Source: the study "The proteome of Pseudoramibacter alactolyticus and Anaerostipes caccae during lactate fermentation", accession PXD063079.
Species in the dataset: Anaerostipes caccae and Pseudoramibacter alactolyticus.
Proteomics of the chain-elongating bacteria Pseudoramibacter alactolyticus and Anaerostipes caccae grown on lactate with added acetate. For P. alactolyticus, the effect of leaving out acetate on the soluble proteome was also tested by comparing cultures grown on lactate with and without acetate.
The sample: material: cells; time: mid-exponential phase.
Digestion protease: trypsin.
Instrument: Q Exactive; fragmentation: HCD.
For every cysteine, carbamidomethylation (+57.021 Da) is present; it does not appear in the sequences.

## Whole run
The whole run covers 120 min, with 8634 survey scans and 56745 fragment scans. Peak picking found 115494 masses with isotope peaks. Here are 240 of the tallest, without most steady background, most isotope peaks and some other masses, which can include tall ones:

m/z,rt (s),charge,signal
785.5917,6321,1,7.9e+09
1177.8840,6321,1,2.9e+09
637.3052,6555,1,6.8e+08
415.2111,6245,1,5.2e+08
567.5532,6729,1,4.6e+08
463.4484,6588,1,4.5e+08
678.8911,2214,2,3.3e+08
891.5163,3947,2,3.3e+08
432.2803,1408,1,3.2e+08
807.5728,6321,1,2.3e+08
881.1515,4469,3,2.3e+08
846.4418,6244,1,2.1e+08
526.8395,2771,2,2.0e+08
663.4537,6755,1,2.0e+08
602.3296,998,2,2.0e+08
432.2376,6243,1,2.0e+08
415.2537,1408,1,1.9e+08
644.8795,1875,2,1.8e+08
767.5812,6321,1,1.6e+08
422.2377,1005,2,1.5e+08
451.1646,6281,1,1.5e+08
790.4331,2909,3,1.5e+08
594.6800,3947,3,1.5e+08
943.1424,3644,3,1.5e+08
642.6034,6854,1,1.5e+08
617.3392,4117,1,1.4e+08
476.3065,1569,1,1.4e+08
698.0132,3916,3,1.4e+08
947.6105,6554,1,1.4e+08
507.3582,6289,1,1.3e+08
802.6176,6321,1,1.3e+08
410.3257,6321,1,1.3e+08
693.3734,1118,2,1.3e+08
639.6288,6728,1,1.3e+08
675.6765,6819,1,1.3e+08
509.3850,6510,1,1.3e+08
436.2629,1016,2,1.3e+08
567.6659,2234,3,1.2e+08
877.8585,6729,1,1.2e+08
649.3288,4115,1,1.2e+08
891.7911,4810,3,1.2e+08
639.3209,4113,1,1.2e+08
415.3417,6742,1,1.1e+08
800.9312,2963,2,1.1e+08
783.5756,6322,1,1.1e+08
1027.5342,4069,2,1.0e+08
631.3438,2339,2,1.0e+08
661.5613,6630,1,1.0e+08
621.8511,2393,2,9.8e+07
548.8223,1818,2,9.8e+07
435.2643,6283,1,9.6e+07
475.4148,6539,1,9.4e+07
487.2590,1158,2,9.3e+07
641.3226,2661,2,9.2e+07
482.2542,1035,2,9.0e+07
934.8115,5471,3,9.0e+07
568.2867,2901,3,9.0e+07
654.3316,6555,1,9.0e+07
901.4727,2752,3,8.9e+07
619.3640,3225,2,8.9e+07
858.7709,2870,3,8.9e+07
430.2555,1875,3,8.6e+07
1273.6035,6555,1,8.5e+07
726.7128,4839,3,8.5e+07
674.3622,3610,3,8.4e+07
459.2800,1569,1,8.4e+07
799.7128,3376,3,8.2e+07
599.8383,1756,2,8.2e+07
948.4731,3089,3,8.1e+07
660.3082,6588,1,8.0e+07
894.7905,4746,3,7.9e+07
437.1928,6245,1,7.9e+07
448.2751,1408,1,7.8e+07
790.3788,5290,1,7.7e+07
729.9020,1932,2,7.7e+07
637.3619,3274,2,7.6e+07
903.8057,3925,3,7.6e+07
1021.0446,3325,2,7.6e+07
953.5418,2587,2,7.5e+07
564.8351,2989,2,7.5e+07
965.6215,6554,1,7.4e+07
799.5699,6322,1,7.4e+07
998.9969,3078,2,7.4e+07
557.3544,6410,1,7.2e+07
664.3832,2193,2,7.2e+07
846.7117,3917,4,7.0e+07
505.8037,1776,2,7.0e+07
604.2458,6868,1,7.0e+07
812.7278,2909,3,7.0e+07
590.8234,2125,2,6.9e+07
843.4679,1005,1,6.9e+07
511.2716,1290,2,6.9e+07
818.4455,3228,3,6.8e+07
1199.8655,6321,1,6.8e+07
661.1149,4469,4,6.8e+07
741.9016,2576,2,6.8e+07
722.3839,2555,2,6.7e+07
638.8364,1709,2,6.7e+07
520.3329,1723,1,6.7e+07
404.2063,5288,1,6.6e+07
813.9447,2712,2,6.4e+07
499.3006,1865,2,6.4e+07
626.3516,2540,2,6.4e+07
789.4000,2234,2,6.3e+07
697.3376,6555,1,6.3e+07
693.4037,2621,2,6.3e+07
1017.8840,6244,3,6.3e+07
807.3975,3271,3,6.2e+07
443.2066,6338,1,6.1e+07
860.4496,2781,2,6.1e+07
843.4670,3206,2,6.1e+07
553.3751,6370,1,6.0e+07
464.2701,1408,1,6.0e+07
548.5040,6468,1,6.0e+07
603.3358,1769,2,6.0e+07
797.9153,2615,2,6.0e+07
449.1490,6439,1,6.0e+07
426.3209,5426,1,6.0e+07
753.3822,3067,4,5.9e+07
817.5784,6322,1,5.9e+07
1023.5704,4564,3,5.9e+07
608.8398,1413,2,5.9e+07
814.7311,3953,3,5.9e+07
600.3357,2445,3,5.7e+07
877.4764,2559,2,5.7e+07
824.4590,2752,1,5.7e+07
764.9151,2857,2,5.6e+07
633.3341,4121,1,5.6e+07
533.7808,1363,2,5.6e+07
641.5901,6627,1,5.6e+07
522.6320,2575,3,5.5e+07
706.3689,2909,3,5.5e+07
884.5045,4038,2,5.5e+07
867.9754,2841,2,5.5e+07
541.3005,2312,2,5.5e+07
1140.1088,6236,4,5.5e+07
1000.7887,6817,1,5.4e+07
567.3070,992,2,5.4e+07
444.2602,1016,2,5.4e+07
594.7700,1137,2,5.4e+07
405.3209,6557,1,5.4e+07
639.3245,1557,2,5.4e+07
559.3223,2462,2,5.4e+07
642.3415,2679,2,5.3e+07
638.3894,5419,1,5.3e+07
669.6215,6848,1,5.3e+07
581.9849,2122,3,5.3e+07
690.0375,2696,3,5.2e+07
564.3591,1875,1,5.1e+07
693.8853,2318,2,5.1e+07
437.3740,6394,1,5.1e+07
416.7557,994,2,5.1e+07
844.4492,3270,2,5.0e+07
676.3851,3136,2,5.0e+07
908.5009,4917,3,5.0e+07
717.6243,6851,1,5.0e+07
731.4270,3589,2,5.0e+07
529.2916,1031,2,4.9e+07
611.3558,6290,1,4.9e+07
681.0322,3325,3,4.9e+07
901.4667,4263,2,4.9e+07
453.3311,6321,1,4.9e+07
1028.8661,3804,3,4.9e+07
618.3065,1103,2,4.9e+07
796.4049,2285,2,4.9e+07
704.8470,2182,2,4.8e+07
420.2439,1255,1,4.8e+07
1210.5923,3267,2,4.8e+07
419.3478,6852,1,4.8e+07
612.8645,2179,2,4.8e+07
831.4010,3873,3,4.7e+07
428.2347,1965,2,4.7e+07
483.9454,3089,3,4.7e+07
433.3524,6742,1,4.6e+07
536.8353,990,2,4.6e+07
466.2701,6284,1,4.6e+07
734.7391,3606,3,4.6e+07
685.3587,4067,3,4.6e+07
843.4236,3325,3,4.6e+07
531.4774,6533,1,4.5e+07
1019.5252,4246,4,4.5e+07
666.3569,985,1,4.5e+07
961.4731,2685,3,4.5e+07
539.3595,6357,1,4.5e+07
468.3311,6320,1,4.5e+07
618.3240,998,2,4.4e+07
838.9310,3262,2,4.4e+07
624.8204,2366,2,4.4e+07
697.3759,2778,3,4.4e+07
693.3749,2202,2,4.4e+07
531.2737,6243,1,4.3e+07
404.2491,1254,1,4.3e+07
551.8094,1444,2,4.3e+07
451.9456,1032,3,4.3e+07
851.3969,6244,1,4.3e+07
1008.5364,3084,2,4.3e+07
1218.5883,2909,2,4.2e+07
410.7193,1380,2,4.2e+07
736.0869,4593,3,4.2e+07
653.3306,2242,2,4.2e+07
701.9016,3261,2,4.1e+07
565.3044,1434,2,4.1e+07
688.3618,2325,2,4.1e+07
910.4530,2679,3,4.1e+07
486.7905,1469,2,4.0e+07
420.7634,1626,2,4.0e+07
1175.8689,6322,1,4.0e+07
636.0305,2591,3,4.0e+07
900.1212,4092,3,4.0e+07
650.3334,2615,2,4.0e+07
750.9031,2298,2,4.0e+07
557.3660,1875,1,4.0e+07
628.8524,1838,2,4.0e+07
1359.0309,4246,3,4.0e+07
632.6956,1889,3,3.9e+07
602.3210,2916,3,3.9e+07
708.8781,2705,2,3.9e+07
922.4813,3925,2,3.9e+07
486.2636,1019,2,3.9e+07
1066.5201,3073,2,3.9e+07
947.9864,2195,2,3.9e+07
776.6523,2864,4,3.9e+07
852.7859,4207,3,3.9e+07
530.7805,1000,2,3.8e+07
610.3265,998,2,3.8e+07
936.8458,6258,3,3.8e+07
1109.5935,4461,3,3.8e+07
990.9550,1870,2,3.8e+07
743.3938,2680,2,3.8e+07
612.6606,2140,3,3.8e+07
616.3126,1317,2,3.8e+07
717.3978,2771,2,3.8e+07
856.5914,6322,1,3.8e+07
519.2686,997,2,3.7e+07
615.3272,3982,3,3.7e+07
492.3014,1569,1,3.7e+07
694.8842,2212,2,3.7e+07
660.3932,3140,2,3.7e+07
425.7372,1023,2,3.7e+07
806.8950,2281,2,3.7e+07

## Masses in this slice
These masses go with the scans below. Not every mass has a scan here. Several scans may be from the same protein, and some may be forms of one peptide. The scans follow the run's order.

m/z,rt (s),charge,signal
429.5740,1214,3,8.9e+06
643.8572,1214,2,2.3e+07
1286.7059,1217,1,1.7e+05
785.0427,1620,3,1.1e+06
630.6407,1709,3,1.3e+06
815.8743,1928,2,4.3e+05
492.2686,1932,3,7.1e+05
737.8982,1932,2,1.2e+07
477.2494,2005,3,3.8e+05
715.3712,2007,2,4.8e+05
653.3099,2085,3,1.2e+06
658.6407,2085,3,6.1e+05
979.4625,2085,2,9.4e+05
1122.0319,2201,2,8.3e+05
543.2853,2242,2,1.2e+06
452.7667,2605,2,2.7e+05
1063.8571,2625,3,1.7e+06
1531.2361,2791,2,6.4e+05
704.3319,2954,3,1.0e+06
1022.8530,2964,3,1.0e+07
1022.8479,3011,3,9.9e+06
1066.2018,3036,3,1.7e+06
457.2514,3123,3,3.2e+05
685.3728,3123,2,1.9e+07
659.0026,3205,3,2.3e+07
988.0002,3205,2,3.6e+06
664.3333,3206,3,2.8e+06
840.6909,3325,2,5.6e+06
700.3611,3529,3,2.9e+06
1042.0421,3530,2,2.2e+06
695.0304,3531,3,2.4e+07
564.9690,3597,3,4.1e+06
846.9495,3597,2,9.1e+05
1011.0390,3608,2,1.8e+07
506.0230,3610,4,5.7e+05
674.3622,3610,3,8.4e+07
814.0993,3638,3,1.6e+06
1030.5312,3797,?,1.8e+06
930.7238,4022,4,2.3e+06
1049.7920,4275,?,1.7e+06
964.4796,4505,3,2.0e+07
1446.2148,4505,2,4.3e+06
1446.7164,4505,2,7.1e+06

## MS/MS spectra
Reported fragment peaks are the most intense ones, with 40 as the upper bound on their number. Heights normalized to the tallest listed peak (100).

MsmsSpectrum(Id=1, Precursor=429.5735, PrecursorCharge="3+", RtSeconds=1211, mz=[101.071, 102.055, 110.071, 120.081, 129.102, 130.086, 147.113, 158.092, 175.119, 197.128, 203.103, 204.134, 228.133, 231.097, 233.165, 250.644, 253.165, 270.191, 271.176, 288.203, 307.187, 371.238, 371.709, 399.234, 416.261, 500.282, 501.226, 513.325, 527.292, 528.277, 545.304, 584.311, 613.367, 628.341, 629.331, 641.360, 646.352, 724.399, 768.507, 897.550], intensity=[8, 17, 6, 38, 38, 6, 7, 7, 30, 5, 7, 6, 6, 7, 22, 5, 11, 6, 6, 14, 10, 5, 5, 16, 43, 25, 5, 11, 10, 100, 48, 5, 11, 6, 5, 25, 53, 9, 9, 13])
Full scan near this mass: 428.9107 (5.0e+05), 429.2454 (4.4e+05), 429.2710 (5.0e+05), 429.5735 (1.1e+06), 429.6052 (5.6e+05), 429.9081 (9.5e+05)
Matches:
1. LREEITEQIR (prob. 99%)
Fragment assignments: 101.07 = immonium Q, 102.06 = immonium E, 158.09 = y1-NH3+, 175.12 = y1+, 203.10 = int(TE-CO), 231.10 = int(TE), 253.17 = b2-NH3+, 270.19 = b2+, 271.18 = y2-NH3+, 288.20 = y2+, 371.24 = a3+, 371.71 = b6++, 399.23 = b3+, 416.26 = y3+, 500.28 = a4+, 527.29 = y4-H2O+, 528.28 = b4+, 545.30 = y4+, 613.37 = a5+, 628.34 = y5-H2O+, 629.33 = y5-NH3+, 641.36 = b5+, 646.35 = y5+, 724.40 = b6-H2O+

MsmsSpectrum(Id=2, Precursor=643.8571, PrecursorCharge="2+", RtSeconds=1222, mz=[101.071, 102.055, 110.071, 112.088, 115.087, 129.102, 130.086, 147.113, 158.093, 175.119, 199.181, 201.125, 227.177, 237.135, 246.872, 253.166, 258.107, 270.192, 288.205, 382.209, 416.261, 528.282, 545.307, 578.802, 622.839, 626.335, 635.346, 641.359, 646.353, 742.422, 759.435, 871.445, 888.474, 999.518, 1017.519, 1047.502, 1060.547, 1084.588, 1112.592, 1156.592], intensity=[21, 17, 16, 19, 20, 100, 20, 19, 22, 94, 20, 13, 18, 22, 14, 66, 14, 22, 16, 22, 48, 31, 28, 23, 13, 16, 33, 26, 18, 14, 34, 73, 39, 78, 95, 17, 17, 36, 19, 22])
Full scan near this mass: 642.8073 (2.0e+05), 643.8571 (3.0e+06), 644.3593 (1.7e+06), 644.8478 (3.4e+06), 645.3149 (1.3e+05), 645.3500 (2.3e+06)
The same neutral mass as scan 1, at another charge and at about the same time. The peaks in common include that scan's b2+, b4+, b5+, y1+, y2+, y3+, y4+ and y5+.
Matches:
1. LREEITEQIR (prob. 99%)
Fragment assignments: 101.07 = immonium Q, 102.06 = immonium E, 112.09 = immonium R-NH3, 158.09 = y1-NH3+, 175.12 = y1+, 253.17 = b2-NH3+, 258.11 = int(EQ), 270.19 = b2+, 288.21 = y2+, 382.21 = b3-NH3+, 416.26 = y3+, 528.28 = b4+, 545.31 = y4+, 578.80 = y9-NH3++, 635.35 = precursor-NH3++, 641.36 = b5+, 646.35 = y5+, 742.42 = b6+, 759.44 = y6+, 871.45 = b7+, 888.47 = y7+, 999.52 = b8+, 1017.52 = y8+, 1112.59 = b9+, 1156.59 = y9-NH3+

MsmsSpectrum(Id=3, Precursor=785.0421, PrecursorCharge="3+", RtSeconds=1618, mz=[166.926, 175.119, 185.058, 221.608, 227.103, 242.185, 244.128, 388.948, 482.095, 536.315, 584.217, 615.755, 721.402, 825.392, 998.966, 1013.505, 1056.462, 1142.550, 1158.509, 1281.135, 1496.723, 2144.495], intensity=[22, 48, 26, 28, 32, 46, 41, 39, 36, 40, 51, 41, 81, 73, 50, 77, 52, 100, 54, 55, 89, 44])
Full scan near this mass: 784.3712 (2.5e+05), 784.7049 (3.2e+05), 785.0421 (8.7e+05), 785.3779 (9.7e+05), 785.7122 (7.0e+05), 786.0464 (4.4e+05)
Matches:
1. LKDAM(ox)EH(ox)PEKEEYANFTIR (prob. 65%)
2. LKDAM(ox)EHP(ox)EKEEYANFTIR (prob. 5%)
Localization is not certain.
Fragment assignments (top candidate): 175.12 = y1+, 227.10 = int(PE), 242.19 = b2+, 244.13 = int(KD), 536.32 = y4+, 721.40 = y6+, 825.39 = y13++, 998.97 = y16++, 1013.51 = y8+, 1056.46 = y17++, 1142.55 = y9+, 1496.72 = y12+

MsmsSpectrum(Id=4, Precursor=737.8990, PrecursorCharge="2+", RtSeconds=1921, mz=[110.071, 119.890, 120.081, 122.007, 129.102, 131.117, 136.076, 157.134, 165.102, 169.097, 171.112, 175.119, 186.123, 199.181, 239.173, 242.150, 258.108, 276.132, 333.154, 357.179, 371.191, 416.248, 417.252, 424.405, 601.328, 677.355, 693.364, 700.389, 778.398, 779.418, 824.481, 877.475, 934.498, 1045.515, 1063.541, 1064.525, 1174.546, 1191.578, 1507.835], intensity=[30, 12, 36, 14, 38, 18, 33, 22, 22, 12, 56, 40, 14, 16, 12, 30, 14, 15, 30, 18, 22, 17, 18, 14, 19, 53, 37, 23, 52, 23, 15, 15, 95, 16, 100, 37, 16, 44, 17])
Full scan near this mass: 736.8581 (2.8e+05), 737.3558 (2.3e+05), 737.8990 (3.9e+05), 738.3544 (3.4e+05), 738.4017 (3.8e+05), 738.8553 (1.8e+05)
Matches:
1. VALQEGVTPEYIR (prob. 99%)
Fragment assignments: 136.08 = immonium Y, 171.11 = b2+, 175.12 = y1+, 242.15 = int(LQ), 258.11 = int(QE), 371.19 = int(LQE), 677.36 = y5+, 778.40 = y6+, 877.48 = y7+, 934.50 = y8+, 1045.52 = y9-H2O+, 1063.54 = y9+, 1191.58 = y10+

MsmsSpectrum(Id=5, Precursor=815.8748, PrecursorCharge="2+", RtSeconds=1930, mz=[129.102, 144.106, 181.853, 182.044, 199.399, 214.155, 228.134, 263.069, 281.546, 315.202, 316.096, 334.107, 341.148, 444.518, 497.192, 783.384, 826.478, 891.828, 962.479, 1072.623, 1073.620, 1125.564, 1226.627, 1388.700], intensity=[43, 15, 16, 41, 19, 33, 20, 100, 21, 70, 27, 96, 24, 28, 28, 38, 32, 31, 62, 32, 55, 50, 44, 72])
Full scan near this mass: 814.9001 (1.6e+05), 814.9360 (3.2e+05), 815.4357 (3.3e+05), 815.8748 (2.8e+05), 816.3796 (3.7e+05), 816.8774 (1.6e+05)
Matches:
1. DM(ox)AATYGFDISQPAK (prob. 90%)
Fragment assignments: 129.10 = y1-H2O+, 263.07 = b2+, 315.20 = y3+, 316.10 = b3-H2O+, 334.11 = b3+, 962.48 = y9+, 1125.56 = y10+, 1226.63 = y11+

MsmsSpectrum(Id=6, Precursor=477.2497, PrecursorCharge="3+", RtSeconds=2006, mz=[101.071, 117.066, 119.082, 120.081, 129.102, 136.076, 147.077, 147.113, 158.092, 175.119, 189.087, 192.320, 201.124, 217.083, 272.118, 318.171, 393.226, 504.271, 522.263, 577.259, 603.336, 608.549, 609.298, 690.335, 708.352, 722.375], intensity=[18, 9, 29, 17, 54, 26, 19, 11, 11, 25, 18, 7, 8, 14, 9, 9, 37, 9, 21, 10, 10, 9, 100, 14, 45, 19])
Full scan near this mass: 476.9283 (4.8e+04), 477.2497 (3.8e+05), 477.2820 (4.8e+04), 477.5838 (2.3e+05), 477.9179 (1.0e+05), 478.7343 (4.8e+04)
Matches:
1. TDKSYLISEAFR (prob. 99%)
Fragment assignments: 120.08 = immonium F, 136.08 = immonium Y, 158.09 = y1-NH3+, 175.12 = y1+, 189.09 = a2+, 201.12 = int(IS), 217.08 = b2+, 393.23 = y3+, 522.26 = y4+, 577.26 = b5-H2O+, 609.30 = y5+, 690.34 = b6-H2O+, 708.35 = b6+, 722.38 = y6+

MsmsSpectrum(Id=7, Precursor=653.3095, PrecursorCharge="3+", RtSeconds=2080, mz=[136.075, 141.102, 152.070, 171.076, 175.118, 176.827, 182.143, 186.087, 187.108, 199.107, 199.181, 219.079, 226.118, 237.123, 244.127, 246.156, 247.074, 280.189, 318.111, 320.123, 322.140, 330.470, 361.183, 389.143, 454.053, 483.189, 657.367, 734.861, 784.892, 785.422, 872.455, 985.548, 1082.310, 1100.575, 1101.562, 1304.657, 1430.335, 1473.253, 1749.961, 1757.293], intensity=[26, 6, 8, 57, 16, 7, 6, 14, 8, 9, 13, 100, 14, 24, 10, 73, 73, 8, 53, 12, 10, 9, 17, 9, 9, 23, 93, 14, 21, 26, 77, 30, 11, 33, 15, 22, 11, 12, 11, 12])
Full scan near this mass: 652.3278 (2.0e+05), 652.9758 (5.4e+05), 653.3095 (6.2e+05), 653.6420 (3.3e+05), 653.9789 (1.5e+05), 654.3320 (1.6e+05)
Matches:
1. DMAATYGFDISQPAKDAR as its M+1 isotope (prob. 99%)
Fragment assignments: 136.08 = immonium Y, 175.12 = y1+, 219.08 = a2+, 226.12 = int(QP), 244.13 = int(KD), 246.16 = y2+, 247.07 = b2+, 318.11 = b3+, 320.12 = int(GFD), 322.14 = int(TYG), 361.18 = y3+, 389.14 = b4+, 483.19 = int(YGFD), 657.37 = y6+, 784.89 = y14++, 785.42 = y7+, 872.46 = y8+, 985.55 = y9+, 1100.58 = y10+, 1304.66 = y12+

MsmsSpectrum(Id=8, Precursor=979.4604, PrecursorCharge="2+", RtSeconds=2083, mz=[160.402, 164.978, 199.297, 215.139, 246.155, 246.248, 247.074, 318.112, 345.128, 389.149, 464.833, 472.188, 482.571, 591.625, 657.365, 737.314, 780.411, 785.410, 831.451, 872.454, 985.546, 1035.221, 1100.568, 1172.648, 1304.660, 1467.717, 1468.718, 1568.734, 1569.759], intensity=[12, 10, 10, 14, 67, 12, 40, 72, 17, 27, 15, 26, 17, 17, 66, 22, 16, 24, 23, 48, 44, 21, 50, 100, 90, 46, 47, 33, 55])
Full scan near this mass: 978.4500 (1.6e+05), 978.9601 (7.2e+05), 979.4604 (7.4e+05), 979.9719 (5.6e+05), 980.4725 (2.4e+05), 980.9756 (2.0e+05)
Matches:
1. DMAATYGFDISQPAKDAR as its M+1 isotope (prob. 99%)
Fragment assignments: 246.16 = y2+, 247.07 = b2+, 318.11 = b3+, 389.15 = b4+, 472.19 = b5-H2O+, 657.37 = y6+, 872.45 = y8+, 985.55 = y9+, 1100.57 = y10+, 1304.66 = y12+, 1467.72 = y13+, 1468.72 = y13+ M+1

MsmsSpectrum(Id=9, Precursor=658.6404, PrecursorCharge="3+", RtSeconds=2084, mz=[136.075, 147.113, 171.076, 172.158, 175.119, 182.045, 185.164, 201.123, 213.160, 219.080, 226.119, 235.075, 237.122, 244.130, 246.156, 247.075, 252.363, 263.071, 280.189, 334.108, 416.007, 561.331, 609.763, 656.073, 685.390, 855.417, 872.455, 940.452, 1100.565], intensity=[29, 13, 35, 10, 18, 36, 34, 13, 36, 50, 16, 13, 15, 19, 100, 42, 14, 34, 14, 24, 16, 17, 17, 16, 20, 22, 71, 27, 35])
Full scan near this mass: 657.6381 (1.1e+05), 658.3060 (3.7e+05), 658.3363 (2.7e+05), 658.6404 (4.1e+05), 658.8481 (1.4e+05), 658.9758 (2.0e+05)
Matches:
1. DM(ox)AATYGFDISQPAKDAR as its M+1 isotope (prob. 80%)
Fragment assignments: 136.08 = immonium Y, 175.12 = y1+, 201.12 = int(IS), 219.08 = int(M(ox)A), 226.12 = int(QP), 235.08 = a2+, 244.13 = int(KD), 246.16 = y2+, 263.07 = b2+, 334.11 = b3+, 855.42 = y8-NH3+, 872.46 = y8+, 1100.57 = y10+

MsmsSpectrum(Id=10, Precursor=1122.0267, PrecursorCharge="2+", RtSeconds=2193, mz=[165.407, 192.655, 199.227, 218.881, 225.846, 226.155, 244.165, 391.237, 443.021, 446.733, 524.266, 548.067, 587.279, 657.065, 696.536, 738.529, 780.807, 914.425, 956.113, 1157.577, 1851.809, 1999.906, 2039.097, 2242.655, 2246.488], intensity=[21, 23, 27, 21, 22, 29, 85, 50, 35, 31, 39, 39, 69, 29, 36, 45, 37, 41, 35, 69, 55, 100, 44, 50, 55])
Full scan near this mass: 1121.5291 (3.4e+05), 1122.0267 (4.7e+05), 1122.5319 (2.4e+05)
Matches:
1. TVRDDSGLVVDYETEGDFPK as its M+1 isotope (prob. 60%)
Fragment assignments: 226.16 = y2-H2O+, 244.17 = y2+, 391.24 = y3+, 587.28 = b5+, 1157.58 = b11+, 1851.81 = b17+

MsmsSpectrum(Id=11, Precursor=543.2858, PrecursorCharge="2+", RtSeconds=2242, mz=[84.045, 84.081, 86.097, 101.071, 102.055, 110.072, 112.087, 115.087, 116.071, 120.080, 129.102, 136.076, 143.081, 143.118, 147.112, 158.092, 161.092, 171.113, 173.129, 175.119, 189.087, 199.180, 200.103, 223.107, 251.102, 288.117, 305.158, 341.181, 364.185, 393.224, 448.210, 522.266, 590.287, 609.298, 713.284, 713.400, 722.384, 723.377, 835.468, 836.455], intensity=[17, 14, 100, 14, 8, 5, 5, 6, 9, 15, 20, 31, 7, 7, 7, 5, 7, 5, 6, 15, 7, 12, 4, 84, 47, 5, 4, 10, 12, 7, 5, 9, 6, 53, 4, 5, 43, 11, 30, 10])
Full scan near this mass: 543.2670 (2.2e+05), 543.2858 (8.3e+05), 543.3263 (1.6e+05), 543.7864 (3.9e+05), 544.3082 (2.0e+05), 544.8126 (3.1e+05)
Relative to scan 6, the neutral mass is about 344.17 Da lighter. Recurring here: that scan's y1+, y3+, y4+, y5+ and y6+. Shifted by that mass: scan 6's b6+ to 364.19 (b3+ here).
Matches:
1. SYLISEAFR (prob. 99%)
Fragment assignments: 84.05 = immonium E-H2O, 86.10 = immonium L/I, 102.06 = immonium E, 112.09 = immonium R-NH3, 120.08 = immonium F, 136.08 = immonium Y, 158.09 = y1-NH3+, 175.12 = y1+, 223.11 = a2+, 251.10 = b2+, 288.12 = int(SEA), 305.16 = y5++, 364.19 = b3+, 393.22 = y3+, 522.27 = y4+, 609.30 = y5+, 722.38 = y6+, 835.47 = y7+

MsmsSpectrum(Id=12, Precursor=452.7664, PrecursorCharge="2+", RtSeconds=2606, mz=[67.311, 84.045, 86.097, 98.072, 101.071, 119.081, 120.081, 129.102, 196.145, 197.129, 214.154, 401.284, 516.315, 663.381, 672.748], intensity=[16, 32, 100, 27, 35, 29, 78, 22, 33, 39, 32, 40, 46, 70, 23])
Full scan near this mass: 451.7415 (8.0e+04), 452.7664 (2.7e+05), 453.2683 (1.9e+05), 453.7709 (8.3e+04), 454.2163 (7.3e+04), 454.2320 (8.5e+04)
Matches:
1. QLFDILR (prob. 80%)
Fragment assignments: 84.05 = immonium Q-NH3, 86.10 = immonium L/I, 101.07 = a1+, 120.08 = immonium F, 214.15 = a2+, 401.28 = y3+, 516.32 = y4+, 663.38 = y5+

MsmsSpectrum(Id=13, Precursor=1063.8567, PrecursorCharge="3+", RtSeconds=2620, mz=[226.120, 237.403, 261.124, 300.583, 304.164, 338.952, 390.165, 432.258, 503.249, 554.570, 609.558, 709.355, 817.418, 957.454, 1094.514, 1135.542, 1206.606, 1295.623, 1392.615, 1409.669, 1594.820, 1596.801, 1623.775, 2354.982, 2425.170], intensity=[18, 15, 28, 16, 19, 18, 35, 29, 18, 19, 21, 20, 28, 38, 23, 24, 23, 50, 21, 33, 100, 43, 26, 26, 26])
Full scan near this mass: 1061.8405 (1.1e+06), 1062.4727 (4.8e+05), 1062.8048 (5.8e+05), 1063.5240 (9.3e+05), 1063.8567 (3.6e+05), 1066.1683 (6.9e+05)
Matches:
1. LPYEYALDGISNTQTINPGALGHSEDERK as its M+1 isotope (prob. 60%)
Fragment assignments: 226.12 = int(PGA), 390.17 = int(PYE), 432.26 = y3+, 503.25 = b4+, 957.45 = y8+, 1295.62 = y12+, 1409.67 = y13+

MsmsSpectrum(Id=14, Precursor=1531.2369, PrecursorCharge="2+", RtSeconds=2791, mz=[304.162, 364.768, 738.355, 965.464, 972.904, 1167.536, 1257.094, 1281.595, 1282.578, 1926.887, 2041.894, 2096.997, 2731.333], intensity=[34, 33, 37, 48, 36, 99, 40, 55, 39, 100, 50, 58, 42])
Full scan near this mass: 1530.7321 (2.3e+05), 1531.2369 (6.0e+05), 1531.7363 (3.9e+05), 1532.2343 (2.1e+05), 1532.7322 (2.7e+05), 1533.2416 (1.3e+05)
Matches:
1. LPYEYALDGISNTQTIN(deam)PGALGHSEDER (prob. 25%)
2. LPYEYALDGISN(deam)TQTINPGALGHSEDER (prob. 15%)
3. LPYEYALDGISNTQTINPGALGHSEDER as its M+1 isotope (prob. 10%)
4. LPYEYALDGISNTQ(deam)TINPGALGHSEDER (prob. 5%)
Deamidation and a 13C precursor both add about 1 Da.
Fragment assignments (top candidate): 304.16 = y2+, 965.46 = b8+, 1167.54 = y11+, 1282.58 = y12+, 1926.89 = y18+, 2097.00 = y20+

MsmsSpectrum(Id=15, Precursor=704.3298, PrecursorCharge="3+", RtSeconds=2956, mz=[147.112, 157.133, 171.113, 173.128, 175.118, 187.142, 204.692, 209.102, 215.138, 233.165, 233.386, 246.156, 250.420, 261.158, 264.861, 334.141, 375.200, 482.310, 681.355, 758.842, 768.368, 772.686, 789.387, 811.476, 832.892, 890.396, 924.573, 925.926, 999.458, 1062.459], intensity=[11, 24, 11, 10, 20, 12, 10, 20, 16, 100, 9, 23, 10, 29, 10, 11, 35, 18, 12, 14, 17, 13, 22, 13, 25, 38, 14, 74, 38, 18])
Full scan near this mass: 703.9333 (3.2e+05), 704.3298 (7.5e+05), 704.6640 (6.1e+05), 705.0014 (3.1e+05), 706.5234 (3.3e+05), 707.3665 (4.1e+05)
Matches:
1. LFADEVNFDRDWIDEAR (prob. 99%)
Fragment assignments: 175.12 = y1+, 233.17 = a2+, 246.16 = y2+, 261.16 = b2+, 334.14 = int(FAD), 375.20 = y3+, 768.37 = y12++, 789.39 = b7+, 832.89 = y13++, 890.40 = y14++, 925.93 = y15++, 999.46 = y16++

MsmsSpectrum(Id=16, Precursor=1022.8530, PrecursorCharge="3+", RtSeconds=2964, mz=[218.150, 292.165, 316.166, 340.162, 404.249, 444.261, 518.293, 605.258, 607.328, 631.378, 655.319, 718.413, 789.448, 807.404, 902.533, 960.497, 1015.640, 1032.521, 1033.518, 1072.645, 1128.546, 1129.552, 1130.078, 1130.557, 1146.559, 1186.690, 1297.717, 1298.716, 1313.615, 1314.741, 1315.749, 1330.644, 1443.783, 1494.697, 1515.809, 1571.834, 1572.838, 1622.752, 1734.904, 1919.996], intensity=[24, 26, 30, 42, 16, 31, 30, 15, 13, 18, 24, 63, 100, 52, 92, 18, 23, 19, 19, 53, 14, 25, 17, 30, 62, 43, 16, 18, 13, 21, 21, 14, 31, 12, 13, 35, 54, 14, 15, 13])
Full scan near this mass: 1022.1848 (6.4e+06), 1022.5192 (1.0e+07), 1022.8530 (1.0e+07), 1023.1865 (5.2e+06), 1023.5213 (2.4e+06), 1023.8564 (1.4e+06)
Matches:
1. EAYKPFAPGANPSYGAEQNGLLASLNSVAK as its M+2 isotope (prob. 99%)
Fragment assignments: 218.15 = y2+, 292.17 = int(YK), 316.17 = int(PFA), 340.16 = int(PGAN), 404.25 = y4+, 444.26 = int(KPFA), 518.29 = y5+, 605.26 = int(PSYGAE), 631.38 = y6+, 718.41 = y7+, 789.45 = y8+, 807.40 = b7+, 902.53 = y9+, 1032.52 = b10+, 1033.52 = b10+ M+1, 1072.65 = y11+, 1128.55 = b11-H2O+, 1129.55 = b11-H2O+ M+1, 1130.56 = b11-H2O+ M+2, 1146.56 = b11+, 1186.69 = y12+, 1297.72 = y13-NH3+, 1298.72 = y13-NH3+ M+1, 1313.62 = b13-NH3+, 1314.74 = y13+, 1315.75 = y13+ M+1, 1330.64 = b13+, 1443.78 = y14+, 1571.83 = y16+, 1572.84 = y16+ M+1, 1734.90 = y17+

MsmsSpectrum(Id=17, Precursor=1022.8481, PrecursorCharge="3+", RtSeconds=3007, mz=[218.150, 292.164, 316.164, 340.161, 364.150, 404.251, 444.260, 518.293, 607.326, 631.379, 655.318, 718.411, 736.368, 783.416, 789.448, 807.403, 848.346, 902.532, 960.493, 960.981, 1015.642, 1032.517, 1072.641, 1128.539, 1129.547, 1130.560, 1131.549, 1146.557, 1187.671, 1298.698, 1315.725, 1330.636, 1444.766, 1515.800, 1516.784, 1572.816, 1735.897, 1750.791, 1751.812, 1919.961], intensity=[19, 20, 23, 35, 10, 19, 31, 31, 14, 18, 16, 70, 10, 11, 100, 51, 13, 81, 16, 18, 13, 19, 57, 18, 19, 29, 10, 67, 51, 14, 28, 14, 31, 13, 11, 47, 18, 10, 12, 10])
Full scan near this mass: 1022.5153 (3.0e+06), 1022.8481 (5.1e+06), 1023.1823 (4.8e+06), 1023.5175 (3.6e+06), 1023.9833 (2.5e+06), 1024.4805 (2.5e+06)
Matches:
1. EAYKPFAPGANPSYGAEQN(deam)GLLASLNSVAK as its M+1 isotope (prob. 90%)
Fragment assignments: 218.15 = y2+, 292.16 = int(YK), 316.16 = int(PFA), 340.16 = int(PGAN), 364.15 = b3+, 404.25 = y4+, 444.26 = int(KPFA), 518.29 = y5+, 631.38 = y6+, 718.41 = y7+, 736.37 = b6+, 789.45 = y8+, 807.40 = b7+, 902.53 = y9+, 960.49 = y19++, 1032.52 = b10+, 1072.64 = y11+, 1128.54 = b11-H2O+, 1129.55 = b11-NH3+, 1130.56 = b11-NH3+ M+1, 1146.56 = b11+, 1187.67 = y12+, 1298.70 = y13-NH3+, 1315.73 = y13+, 1330.64 = b13+, 1444.77 = y14+, 1515.80 = y15+, 1572.82 = y16+, 1735.90 = y17+, 1750.79 = b17+, 1919.96 = y19+

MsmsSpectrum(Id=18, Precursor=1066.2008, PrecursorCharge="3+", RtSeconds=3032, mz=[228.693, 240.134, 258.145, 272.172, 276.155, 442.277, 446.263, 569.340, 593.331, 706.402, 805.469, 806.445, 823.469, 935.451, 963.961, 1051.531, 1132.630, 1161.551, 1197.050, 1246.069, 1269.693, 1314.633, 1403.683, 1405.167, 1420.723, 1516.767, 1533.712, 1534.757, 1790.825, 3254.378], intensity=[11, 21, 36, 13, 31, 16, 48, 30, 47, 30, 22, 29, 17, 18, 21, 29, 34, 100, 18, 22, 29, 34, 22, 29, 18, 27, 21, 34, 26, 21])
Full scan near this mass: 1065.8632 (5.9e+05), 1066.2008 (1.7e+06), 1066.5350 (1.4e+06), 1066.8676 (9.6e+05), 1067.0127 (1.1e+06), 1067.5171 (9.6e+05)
Matches:
1. KNNLVHVMDGYFDQGAHHLNVNVFGIEK as its M+1 isotope (prob. 85%)
Fragment assignments: 258.15 = y2-H2O+, 276.16 = y2+, 446.26 = y4+, 569.34 = b5+, 593.33 = y5+, 706.40 = b6+, 805.47 = b7+, 806.45 = y7+, 963.96 = b17++, 1051.53 = b9+, 1132.63 = y10+, 1269.69 = y11+, 1533.71 = b13+

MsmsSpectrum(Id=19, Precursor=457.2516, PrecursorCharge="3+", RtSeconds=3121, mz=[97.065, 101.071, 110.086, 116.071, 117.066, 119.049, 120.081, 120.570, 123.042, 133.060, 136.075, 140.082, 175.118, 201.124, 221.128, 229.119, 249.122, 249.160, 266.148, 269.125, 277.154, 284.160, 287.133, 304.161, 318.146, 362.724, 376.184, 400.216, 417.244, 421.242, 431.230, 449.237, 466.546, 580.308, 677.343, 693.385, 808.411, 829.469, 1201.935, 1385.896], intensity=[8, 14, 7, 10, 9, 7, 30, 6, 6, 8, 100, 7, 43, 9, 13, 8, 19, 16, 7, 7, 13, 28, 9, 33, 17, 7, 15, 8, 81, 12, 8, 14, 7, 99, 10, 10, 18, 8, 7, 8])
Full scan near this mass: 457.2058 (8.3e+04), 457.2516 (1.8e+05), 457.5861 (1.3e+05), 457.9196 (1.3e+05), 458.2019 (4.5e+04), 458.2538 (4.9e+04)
Matches:
1. ISTFLDIYIER (prob. 99%)
Fragment assignments: 120.08 = immonium F, 136.08 = immonium Y, 175.12 = y1+, 201.12 = b2+, 221.13 = int(TF-CO), 229.12 = int(LD), 249.12 = int(TF), 249.16 = int(IY-CO), 277.15 = int(IY), 284.16 = b3-H2O+, 287.13 = y2-NH3+, 304.16 = y2+, 376.18 = int(FLD), 400.22 = y3-NH3+, 417.24 = y3+, 421.24 = a4+, 431.23 = b4-H2O+, 449.24 = b4+, 580.31 = y4+, 677.34 = b6+, 693.39 = y5+, 808.41 = y6+

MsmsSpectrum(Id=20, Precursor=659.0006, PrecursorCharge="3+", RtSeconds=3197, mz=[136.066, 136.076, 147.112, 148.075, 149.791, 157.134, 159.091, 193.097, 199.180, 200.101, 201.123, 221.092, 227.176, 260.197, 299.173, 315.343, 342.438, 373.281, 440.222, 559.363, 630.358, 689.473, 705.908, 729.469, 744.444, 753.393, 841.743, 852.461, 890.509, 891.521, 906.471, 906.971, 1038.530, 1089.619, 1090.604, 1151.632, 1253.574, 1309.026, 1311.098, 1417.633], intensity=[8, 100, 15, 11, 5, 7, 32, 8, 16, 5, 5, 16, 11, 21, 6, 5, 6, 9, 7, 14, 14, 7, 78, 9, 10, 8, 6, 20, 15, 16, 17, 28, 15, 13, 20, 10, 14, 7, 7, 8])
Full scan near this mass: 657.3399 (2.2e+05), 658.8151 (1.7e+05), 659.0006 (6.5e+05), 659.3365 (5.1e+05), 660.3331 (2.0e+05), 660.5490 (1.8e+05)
Matches:
1. YGNDDPRADEIAVWLLK (prob. 99%)
Fragment assignments: 136.08 = immonium Y, 147.11 = y1+, 159.09 = immonium W, 193.10 = a2+, 199.18 = int(LL-CO), 221.09 = b2+, 227.18 = int(LL), 260.20 = y2+, 373.28 = y3+, 440.22 = int(DPRA), 559.36 = y4+, 705.91 = y12++, 729.47 = y6+, 906.47 = y16++, 906.97 = y16++ M+1

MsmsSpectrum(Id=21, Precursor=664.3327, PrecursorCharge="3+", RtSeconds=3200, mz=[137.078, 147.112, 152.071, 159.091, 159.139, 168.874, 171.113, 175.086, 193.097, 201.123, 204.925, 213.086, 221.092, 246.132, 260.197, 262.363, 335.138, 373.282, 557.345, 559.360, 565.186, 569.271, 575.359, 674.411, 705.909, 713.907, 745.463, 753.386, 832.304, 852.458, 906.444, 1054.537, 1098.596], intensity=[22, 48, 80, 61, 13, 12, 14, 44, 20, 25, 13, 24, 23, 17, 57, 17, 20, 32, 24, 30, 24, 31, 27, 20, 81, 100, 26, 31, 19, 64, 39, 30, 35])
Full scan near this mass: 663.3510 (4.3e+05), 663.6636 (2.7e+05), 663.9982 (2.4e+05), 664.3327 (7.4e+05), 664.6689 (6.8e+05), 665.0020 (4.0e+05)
Compared with scan 20, the neutral mass is about 16.00 Da heavier. The peaks in common include scan 20's b2+, y1+, y2+ and y3+. Shifted by that mass, divided by the ion's charge: that scan's y4+ to 575.36, y6+ to 745.46, y12++ to 713.91.
Matches:
1. YGNDDPRADEIAVW(ox)LLK (prob. 70%)
Fragment assignments: 147.11 = y1+, 159.09 = immonium W, 171.11 = int(AV), 193.10 = a2+, 213.09 = int(DP), 221.09 = b2+, 260.20 = y2+, 335.14 = b3+, 373.28 = y3+, 557.35 = y4-H2O+, 565.19 = b5+, 569.27 = int(PRADE), 575.36 = y4+, 674.41 = y5+, 713.91 = y12++, 745.46 = y6+

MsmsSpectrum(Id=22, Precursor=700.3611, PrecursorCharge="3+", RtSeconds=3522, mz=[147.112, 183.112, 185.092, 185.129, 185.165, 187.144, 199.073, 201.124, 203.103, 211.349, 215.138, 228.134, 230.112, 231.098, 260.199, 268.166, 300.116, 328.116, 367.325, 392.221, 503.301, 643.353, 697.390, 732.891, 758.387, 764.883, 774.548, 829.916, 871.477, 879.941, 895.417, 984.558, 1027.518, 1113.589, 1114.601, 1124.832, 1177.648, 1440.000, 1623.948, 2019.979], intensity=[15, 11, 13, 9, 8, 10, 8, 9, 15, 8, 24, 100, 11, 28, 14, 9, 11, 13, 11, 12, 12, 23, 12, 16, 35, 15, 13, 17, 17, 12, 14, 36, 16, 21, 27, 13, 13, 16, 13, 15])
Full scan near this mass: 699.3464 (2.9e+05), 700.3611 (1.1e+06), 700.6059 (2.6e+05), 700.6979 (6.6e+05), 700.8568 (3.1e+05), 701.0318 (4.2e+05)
Matches:
1. AGVLTESEAQELIDHM(ox)VLK (prob. 99%)
Fragment assignments: 147.11 = y1+, 187.14 = int(LT-CO), 203.10 = int(TE-CO), 215.14 = int(LT), 228.13 = b3+, 231.10 = int(TE), 260.20 = y2+, 643.35 = y5+, 732.89 = y13-CH4SO++, 758.39 = y6+, 764.88 = y13++, 871.48 = y7+, 879.94 = y15++, 984.56 = y8+, 1113.59 = y9+, 1114.60 = y9+ M+1

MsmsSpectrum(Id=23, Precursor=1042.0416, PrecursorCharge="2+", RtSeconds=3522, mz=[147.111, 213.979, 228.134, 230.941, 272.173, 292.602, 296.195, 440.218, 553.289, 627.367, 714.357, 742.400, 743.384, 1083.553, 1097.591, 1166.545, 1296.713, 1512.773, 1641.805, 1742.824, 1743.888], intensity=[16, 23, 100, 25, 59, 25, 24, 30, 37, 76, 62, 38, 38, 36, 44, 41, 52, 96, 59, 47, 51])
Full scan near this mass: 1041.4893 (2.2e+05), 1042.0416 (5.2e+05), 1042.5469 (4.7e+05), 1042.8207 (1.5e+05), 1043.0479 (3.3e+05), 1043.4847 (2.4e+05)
Against scan 22, this peptide measures about 15.99 Da lighter. The peaks in common include scan 22's b3+ and y1+. Moved by the same mass: scan 22's y5+ to 627.37, y6+ to 742.40, y9+ to 1097.59.
Matches:
1. AGVLTESEAQELIDHMVLK (prob. 90%)
Fragment assignments: 147.11 = y1+, 228.13 = b3+, 553.29 = b6-H2O+, 627.37 = y5+, 742.40 = y6+, 1097.59 = y9+, 1296.71 = y11+, 1512.77 = y13+, 1641.81 = y14+

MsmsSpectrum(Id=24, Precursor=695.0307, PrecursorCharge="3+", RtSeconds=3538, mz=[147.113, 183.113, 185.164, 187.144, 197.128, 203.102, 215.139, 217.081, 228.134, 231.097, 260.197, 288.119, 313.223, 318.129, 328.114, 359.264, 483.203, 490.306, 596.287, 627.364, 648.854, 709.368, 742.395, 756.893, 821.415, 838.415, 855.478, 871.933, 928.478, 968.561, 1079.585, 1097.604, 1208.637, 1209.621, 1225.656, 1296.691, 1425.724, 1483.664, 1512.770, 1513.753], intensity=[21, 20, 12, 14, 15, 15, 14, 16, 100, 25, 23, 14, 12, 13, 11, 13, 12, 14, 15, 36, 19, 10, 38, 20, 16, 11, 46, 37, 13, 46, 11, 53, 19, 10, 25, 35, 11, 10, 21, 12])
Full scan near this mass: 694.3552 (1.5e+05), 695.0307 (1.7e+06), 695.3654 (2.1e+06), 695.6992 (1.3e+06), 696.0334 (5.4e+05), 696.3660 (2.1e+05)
The same neutral mass as scan 23, in a different charge state and at about the same time. The peaks in common include scan 23's b3+, y1+, y5+, y6+, y9+, y11+ and y13+.
Matches:
1. AGVLTESEAQELIDHMVLK (prob. 99%)
Fragment assignments: 147.11 = y1+, 187.14 = int(LT-CO), 197.13 = int(LT-H2O), 203.10 = int(TE-CO), 215.14 = int(LT), 217.08 = int(ES), 228.13 = b3+, 231.10 = int(TE), 260.20 = y2+, 288.12 = int(SEA), 318.13 = int(TES), 359.26 = y3+, 483.20 = int(DHMV), 490.31 = y4+, 627.36 = y5+, 648.85 = y11++, 742.40 = y6+, 756.89 = y13++, 821.42 = y14++, 855.48 = y7+, 871.93 = y15++, 928.48 = y16++, 968.56 = y8+, 1079.59 = y9-H2O+, 1097.60 = y9+, 1208.64 = y10-NH3+, 1225.66 = y10+, 1296.69 = y11+, 1425.72 = y12+, 1512.77 = y13+

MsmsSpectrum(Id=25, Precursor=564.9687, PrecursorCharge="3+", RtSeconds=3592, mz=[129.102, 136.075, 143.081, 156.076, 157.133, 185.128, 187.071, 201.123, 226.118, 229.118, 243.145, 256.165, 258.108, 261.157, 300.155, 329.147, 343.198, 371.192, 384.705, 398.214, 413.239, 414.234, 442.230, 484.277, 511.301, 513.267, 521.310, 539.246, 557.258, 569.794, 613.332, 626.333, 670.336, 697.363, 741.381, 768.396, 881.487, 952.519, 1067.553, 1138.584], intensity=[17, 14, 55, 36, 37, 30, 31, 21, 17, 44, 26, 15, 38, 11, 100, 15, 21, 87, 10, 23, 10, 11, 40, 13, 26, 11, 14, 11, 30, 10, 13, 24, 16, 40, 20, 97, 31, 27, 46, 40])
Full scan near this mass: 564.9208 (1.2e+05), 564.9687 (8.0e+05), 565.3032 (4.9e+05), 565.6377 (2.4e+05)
Matches:
1. AALDALADAIAADINKH (prob. 99%)
Fragment assignments: 143.08 = b2+, 156.08 = y1+, 157.13 = int(AL-CO), 185.13 = int(AL), 187.07 = int(DA), 201.12 = int(LD-CO), 229.12 = int(LD), 243.15 = int(NK), 256.17 = b3+, 258.11 = int(ADA), 300.16 = int(ALD), 343.20 = a4+, 371.19 = b4+, 384.71 = y7++, 398.21 = y3+, 413.24 = int(LDAL), 414.23 = a5+, 442.23 = b5+, 511.30 = y4+, 569.79 = y11++, 626.33 = y5+, 697.36 = y6+, 741.38 = b8+, 768.40 = y7+, 881.49 = y8+, 952.52 = y9+, 1138.58 = y11+

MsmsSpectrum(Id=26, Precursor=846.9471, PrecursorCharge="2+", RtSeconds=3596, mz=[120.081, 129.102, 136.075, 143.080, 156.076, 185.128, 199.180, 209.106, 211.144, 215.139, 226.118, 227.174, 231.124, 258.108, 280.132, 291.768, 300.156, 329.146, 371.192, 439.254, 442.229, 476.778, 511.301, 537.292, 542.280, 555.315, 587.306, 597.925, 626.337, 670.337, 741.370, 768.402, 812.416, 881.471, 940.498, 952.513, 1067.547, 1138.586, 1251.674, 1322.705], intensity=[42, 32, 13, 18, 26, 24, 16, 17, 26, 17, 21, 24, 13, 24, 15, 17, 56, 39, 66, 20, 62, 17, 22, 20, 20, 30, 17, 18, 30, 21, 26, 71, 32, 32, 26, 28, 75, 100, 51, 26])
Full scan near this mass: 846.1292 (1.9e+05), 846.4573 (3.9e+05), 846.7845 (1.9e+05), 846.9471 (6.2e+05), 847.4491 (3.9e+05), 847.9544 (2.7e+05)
The same neutral mass as scan 25, at another charge and at about the same time. The peaks in common include scan 25's b8+, y1+, y4+, y5+, y7+, y8+, y9+ and y11+.
Matches:
1. AALDALADAIAADINKH (prob. 98%)
Fragment assignments: 143.08 = b2+, 156.08 = y1+, 185.13 = int(AL), 258.11 = int(ADA), 300.16 = int(ALD), 371.19 = b4+, 442.23 = b5+, 511.30 = y4+, 555.32 = b6+, 626.34 = y5+, 741.37 = b8+, 768.40 = y7+, 812.42 = b9+, 881.47 = y8+, 952.51 = y9+, 1067.55 = y10+, 1138.59 = y11+, 1251.67 = y12+, 1322.71 = y13+

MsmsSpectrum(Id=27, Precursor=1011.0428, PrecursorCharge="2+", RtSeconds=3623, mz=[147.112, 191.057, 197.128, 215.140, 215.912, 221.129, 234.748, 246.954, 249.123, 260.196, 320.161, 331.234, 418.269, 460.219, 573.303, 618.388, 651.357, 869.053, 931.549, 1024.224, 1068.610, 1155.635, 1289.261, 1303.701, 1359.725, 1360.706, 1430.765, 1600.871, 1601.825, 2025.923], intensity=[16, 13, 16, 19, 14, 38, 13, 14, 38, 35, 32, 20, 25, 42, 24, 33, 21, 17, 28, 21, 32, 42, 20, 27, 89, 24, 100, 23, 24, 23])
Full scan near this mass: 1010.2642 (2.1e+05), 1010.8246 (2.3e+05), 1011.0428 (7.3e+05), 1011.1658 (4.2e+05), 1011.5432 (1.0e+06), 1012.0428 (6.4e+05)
Matches:
1. TFATGIAGFSHVVDSLSAIK (prob. 99%)
Fragment assignments: 147.11 = y1+, 221.13 = a2+, 249.12 = b2+, 260.20 = y2+, 320.16 = b3+, 331.23 = y3+, 418.27 = y4+, 460.22 = b5-H2O+, 573.30 = b6-H2O+, 618.39 = y6+, 931.55 = y9+, 1068.61 = y10+, 1155.64 = y11+, 1359.73 = y13+, 1430.77 = y14+, 1600.87 = y16+

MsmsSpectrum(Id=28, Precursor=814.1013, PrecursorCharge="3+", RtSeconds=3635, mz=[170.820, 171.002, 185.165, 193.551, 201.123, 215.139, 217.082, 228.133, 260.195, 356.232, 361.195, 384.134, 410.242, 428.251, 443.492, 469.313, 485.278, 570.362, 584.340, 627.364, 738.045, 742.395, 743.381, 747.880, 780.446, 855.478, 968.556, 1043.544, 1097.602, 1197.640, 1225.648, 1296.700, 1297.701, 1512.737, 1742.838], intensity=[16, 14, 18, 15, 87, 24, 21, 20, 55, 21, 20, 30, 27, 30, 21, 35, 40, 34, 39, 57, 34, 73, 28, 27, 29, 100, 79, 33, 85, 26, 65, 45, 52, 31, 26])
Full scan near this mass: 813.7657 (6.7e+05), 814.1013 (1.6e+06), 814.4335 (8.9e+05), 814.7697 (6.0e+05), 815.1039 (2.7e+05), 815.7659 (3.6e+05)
Matches:
1. DIKAGVLTESEAQELIDHMVLK as its M+1 isotope (prob. 99%)
Fragment assignments: 201.12 = a2+, 215.14 = int(LT), 217.08 = int(ES), 228.13 = int(AGV), 260.20 = y2+, 356.23 = int(KAGV), 384.13 = int(DHM), 410.24 = b4-H2O+, 428.25 = b4+, 485.28 = b5+, 584.34 = b6+, 627.36 = y5+, 742.40 = y6+, 747.88 = y13-H2O++, 780.45 = b8-H2O+, 855.48 = y7+, 968.56 = y8+, 1097.60 = y9+, 1225.65 = y10+, 1296.70 = y11+, 1297.70 = y11+ M+1, 1742.84 = y15+

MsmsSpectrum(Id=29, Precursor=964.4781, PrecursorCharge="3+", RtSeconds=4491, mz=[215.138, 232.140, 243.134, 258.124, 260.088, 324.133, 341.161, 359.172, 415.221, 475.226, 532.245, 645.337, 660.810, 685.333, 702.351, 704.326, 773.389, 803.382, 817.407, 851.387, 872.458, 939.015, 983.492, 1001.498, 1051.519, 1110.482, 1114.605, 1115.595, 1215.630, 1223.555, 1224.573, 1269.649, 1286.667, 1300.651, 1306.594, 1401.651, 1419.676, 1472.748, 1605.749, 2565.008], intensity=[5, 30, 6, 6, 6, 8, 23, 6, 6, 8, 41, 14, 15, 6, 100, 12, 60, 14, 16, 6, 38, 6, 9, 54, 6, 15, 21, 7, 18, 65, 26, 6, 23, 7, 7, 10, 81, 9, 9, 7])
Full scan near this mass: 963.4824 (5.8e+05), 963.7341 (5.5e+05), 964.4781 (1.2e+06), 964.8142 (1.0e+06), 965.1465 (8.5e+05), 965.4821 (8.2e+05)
Matches:
1. IPSYNELFSGDPVWATLEVAGLGQDGR (prob. 99%)
Fragment assignments: 215.14 = int(TL), 232.14 = y2+, 243.13 = int(EL), 258.12 = int(WA), 260.09 = int(SGD), 341.16 = int(WAT-H2O), 359.17 = int(WAT), 415.22 = int(ATLE), 475.23 = y4+, 532.25 = y5+, 702.35 = y7+, 704.33 = b6+, 773.39 = y8+, 817.41 = b7+, 872.46 = y9+, 983.49 = y10-H2O+, 1001.50 = y10+, 1215.63 = y12+, 1223.56 = b11+, 1269.65 = y13-NH3+, 1286.67 = y13+, 1419.68 = b13+, 1472.75 = y14+, 1605.75 = b14+

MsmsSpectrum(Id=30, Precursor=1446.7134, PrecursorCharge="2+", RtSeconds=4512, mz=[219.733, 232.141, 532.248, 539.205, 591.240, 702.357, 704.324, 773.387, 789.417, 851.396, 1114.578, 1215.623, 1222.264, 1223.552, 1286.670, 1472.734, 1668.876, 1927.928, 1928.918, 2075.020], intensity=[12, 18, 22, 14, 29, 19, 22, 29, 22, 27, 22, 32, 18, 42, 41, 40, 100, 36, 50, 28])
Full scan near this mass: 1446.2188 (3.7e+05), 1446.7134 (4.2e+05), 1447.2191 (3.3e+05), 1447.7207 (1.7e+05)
Matches:
1. IPSYNELFSGDPVWATLEVAGLGQDGR as its M+1 isotope (prob. 90%)
Fragment assignments: 232.14 = y2+, 532.25 = y5+, 591.24 = int(PSYNE), 702.36 = y7+, 704.32 = b6+, 773.39 = y8+, 1114.58 = y11+, 1215.62 = y12+, 1223.55 = b11+, 1286.67 = y13+, 1472.73 = y14+, 1668.88 = y16+, 1927.93 = y19+, 1928.92 = y19+ M+1, 2075.02 = y20+

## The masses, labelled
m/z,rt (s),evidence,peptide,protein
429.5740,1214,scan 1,LREEITEQIR,pflB
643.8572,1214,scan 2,LREEITEQIR,pflB
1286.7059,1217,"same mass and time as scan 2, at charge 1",LREEITEQIR,pflB
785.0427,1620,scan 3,LKDAM(ox)EH(ox)PEKEEYANFTIR (uncertain),"pflB, if the peptide is right"
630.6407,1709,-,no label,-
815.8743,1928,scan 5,DM(ox)AATYGFDISQPAK,pflB
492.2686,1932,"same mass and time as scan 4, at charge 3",VALQEGVTPEYIR,thiC
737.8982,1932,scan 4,VALQEGVTPEYIR,thiC
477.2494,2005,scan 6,TDKSYLISEAFR,Metallo-beta-lactamase domain protein (E6MHP6)
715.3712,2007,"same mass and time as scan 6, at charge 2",TDKSYLISEAFR,Metallo-beta-lactamase domain protein (E6MHP6)
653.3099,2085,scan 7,DMAATYGFDISQPAKDAR as its M+1 isotope,pflB
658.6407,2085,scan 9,DM(ox)AATYGFDISQPAKDAR as its M+1 isotope (uncertain),"pflB, if the peptide is right"
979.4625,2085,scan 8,DMAATYGFDISQPAKDAR as its M+1 isotope,pflB
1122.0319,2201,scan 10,TVRDDSGLVVDYETEGDFPK as its M+1 isotope (uncertain),"pflB, if the peptide is right"
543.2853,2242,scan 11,SYLISEAFR,Metallo-beta-lactamase domain protein (E6MHP6)
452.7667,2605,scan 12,QLFDILR (uncertain),"thiC, if the peptide is right"
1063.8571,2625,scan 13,LPYEYALDGISNTQTINPGALGHSEDERK as its M+1 isotope (uncertain),"pflB, if the peptide is right"
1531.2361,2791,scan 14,LPYEYALDGISNTQTIN(deam)PGALGHSEDER (only a guess),"pflB, if the peptide is right"
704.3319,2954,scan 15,LFADEVNFDRDWIDEAR,Metallo-beta-lactamase domain protein (E6MHP6)
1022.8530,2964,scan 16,EAYKPFAPGANPSYGAEQNGLLASLNSVAK as its M+2 isotope,pflB
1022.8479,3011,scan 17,EAYKPFAPGANPSYGAEQN(deam)GLLASLNSVAK as its M+1 isotope,pflB
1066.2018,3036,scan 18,KNNLVHVMDGYFDQGAHHLNVNVFGIEK as its M+1 isotope,pflB
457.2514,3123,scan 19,ISTFLDIYIER,pflB
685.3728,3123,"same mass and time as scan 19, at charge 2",ISTFLDIYIER,pflB
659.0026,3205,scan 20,YGNDDPRADEIAVWLLK,pflB
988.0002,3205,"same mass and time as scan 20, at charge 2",YGNDDPRADEIAVWLLK,pflB
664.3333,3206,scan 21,YGNDDPRADEIAVW(ox)LLK (uncertain),"pflB, if the peptide is right"
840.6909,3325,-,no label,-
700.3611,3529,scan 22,AGVLTESEAQELIDHM(ox)VLK,pflB
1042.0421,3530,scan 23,AGVLTESEAQELIDHMVLK,pflB
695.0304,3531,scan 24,AGVLTESEAQELIDHMVLK,pflB
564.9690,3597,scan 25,AALDALADAIAADINKH,Metallo-beta-lactamase domain protein (E6MHP6)
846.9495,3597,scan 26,AALDALADAIAADINKH,Metallo-beta-lactamase domain protein (E6MHP6)
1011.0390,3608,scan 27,TFATGIAGFSHVVDSLSAIK,pflB
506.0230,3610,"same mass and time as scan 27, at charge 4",TFATGIAGFSHVVDSLSAIK,pflB
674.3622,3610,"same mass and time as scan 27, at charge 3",TFATGIAGFSHVVDSLSAIK,pflB
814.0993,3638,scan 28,DIKAGVLTESEAQELIDHMVLK as its M+1 isotope,pflB
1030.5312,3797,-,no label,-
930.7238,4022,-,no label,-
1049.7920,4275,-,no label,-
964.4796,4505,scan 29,IPSYNELFSGDPVWATLEVAGLGQDGR,pflB
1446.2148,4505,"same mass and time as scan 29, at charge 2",IPSYNELFSGDPVWATLEVAGLGQDGR,pflB
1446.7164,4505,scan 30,IPSYNELFSGDPVWATLEVAGLGQDGR as its M+1 isotope,pflB

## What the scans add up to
- Scans 1, 2, 5, 7, 8, 16, 17, 18, 19, 20, 22, 23, 24, 27, 28, 29 and 30: 11 peptides of Formate acetyltransferase (pflB, E6MHQ6). These scans cover residues 212-221, 228-245, 272-304, 313-339, 513-532, 558-574, 616-645 and 674-701 of its 748 residues. Scans 3, 9, 10, 13, 14 and 21 may belong here too.
- Scans 6, 11, 15, 25 and 26: 4 peptides of Metallo-beta-lactamase domain protein (HMP0721_1531, E6MHP6). These scans cover residues 208-224, 323-334 and 415-431 of its 431 residues.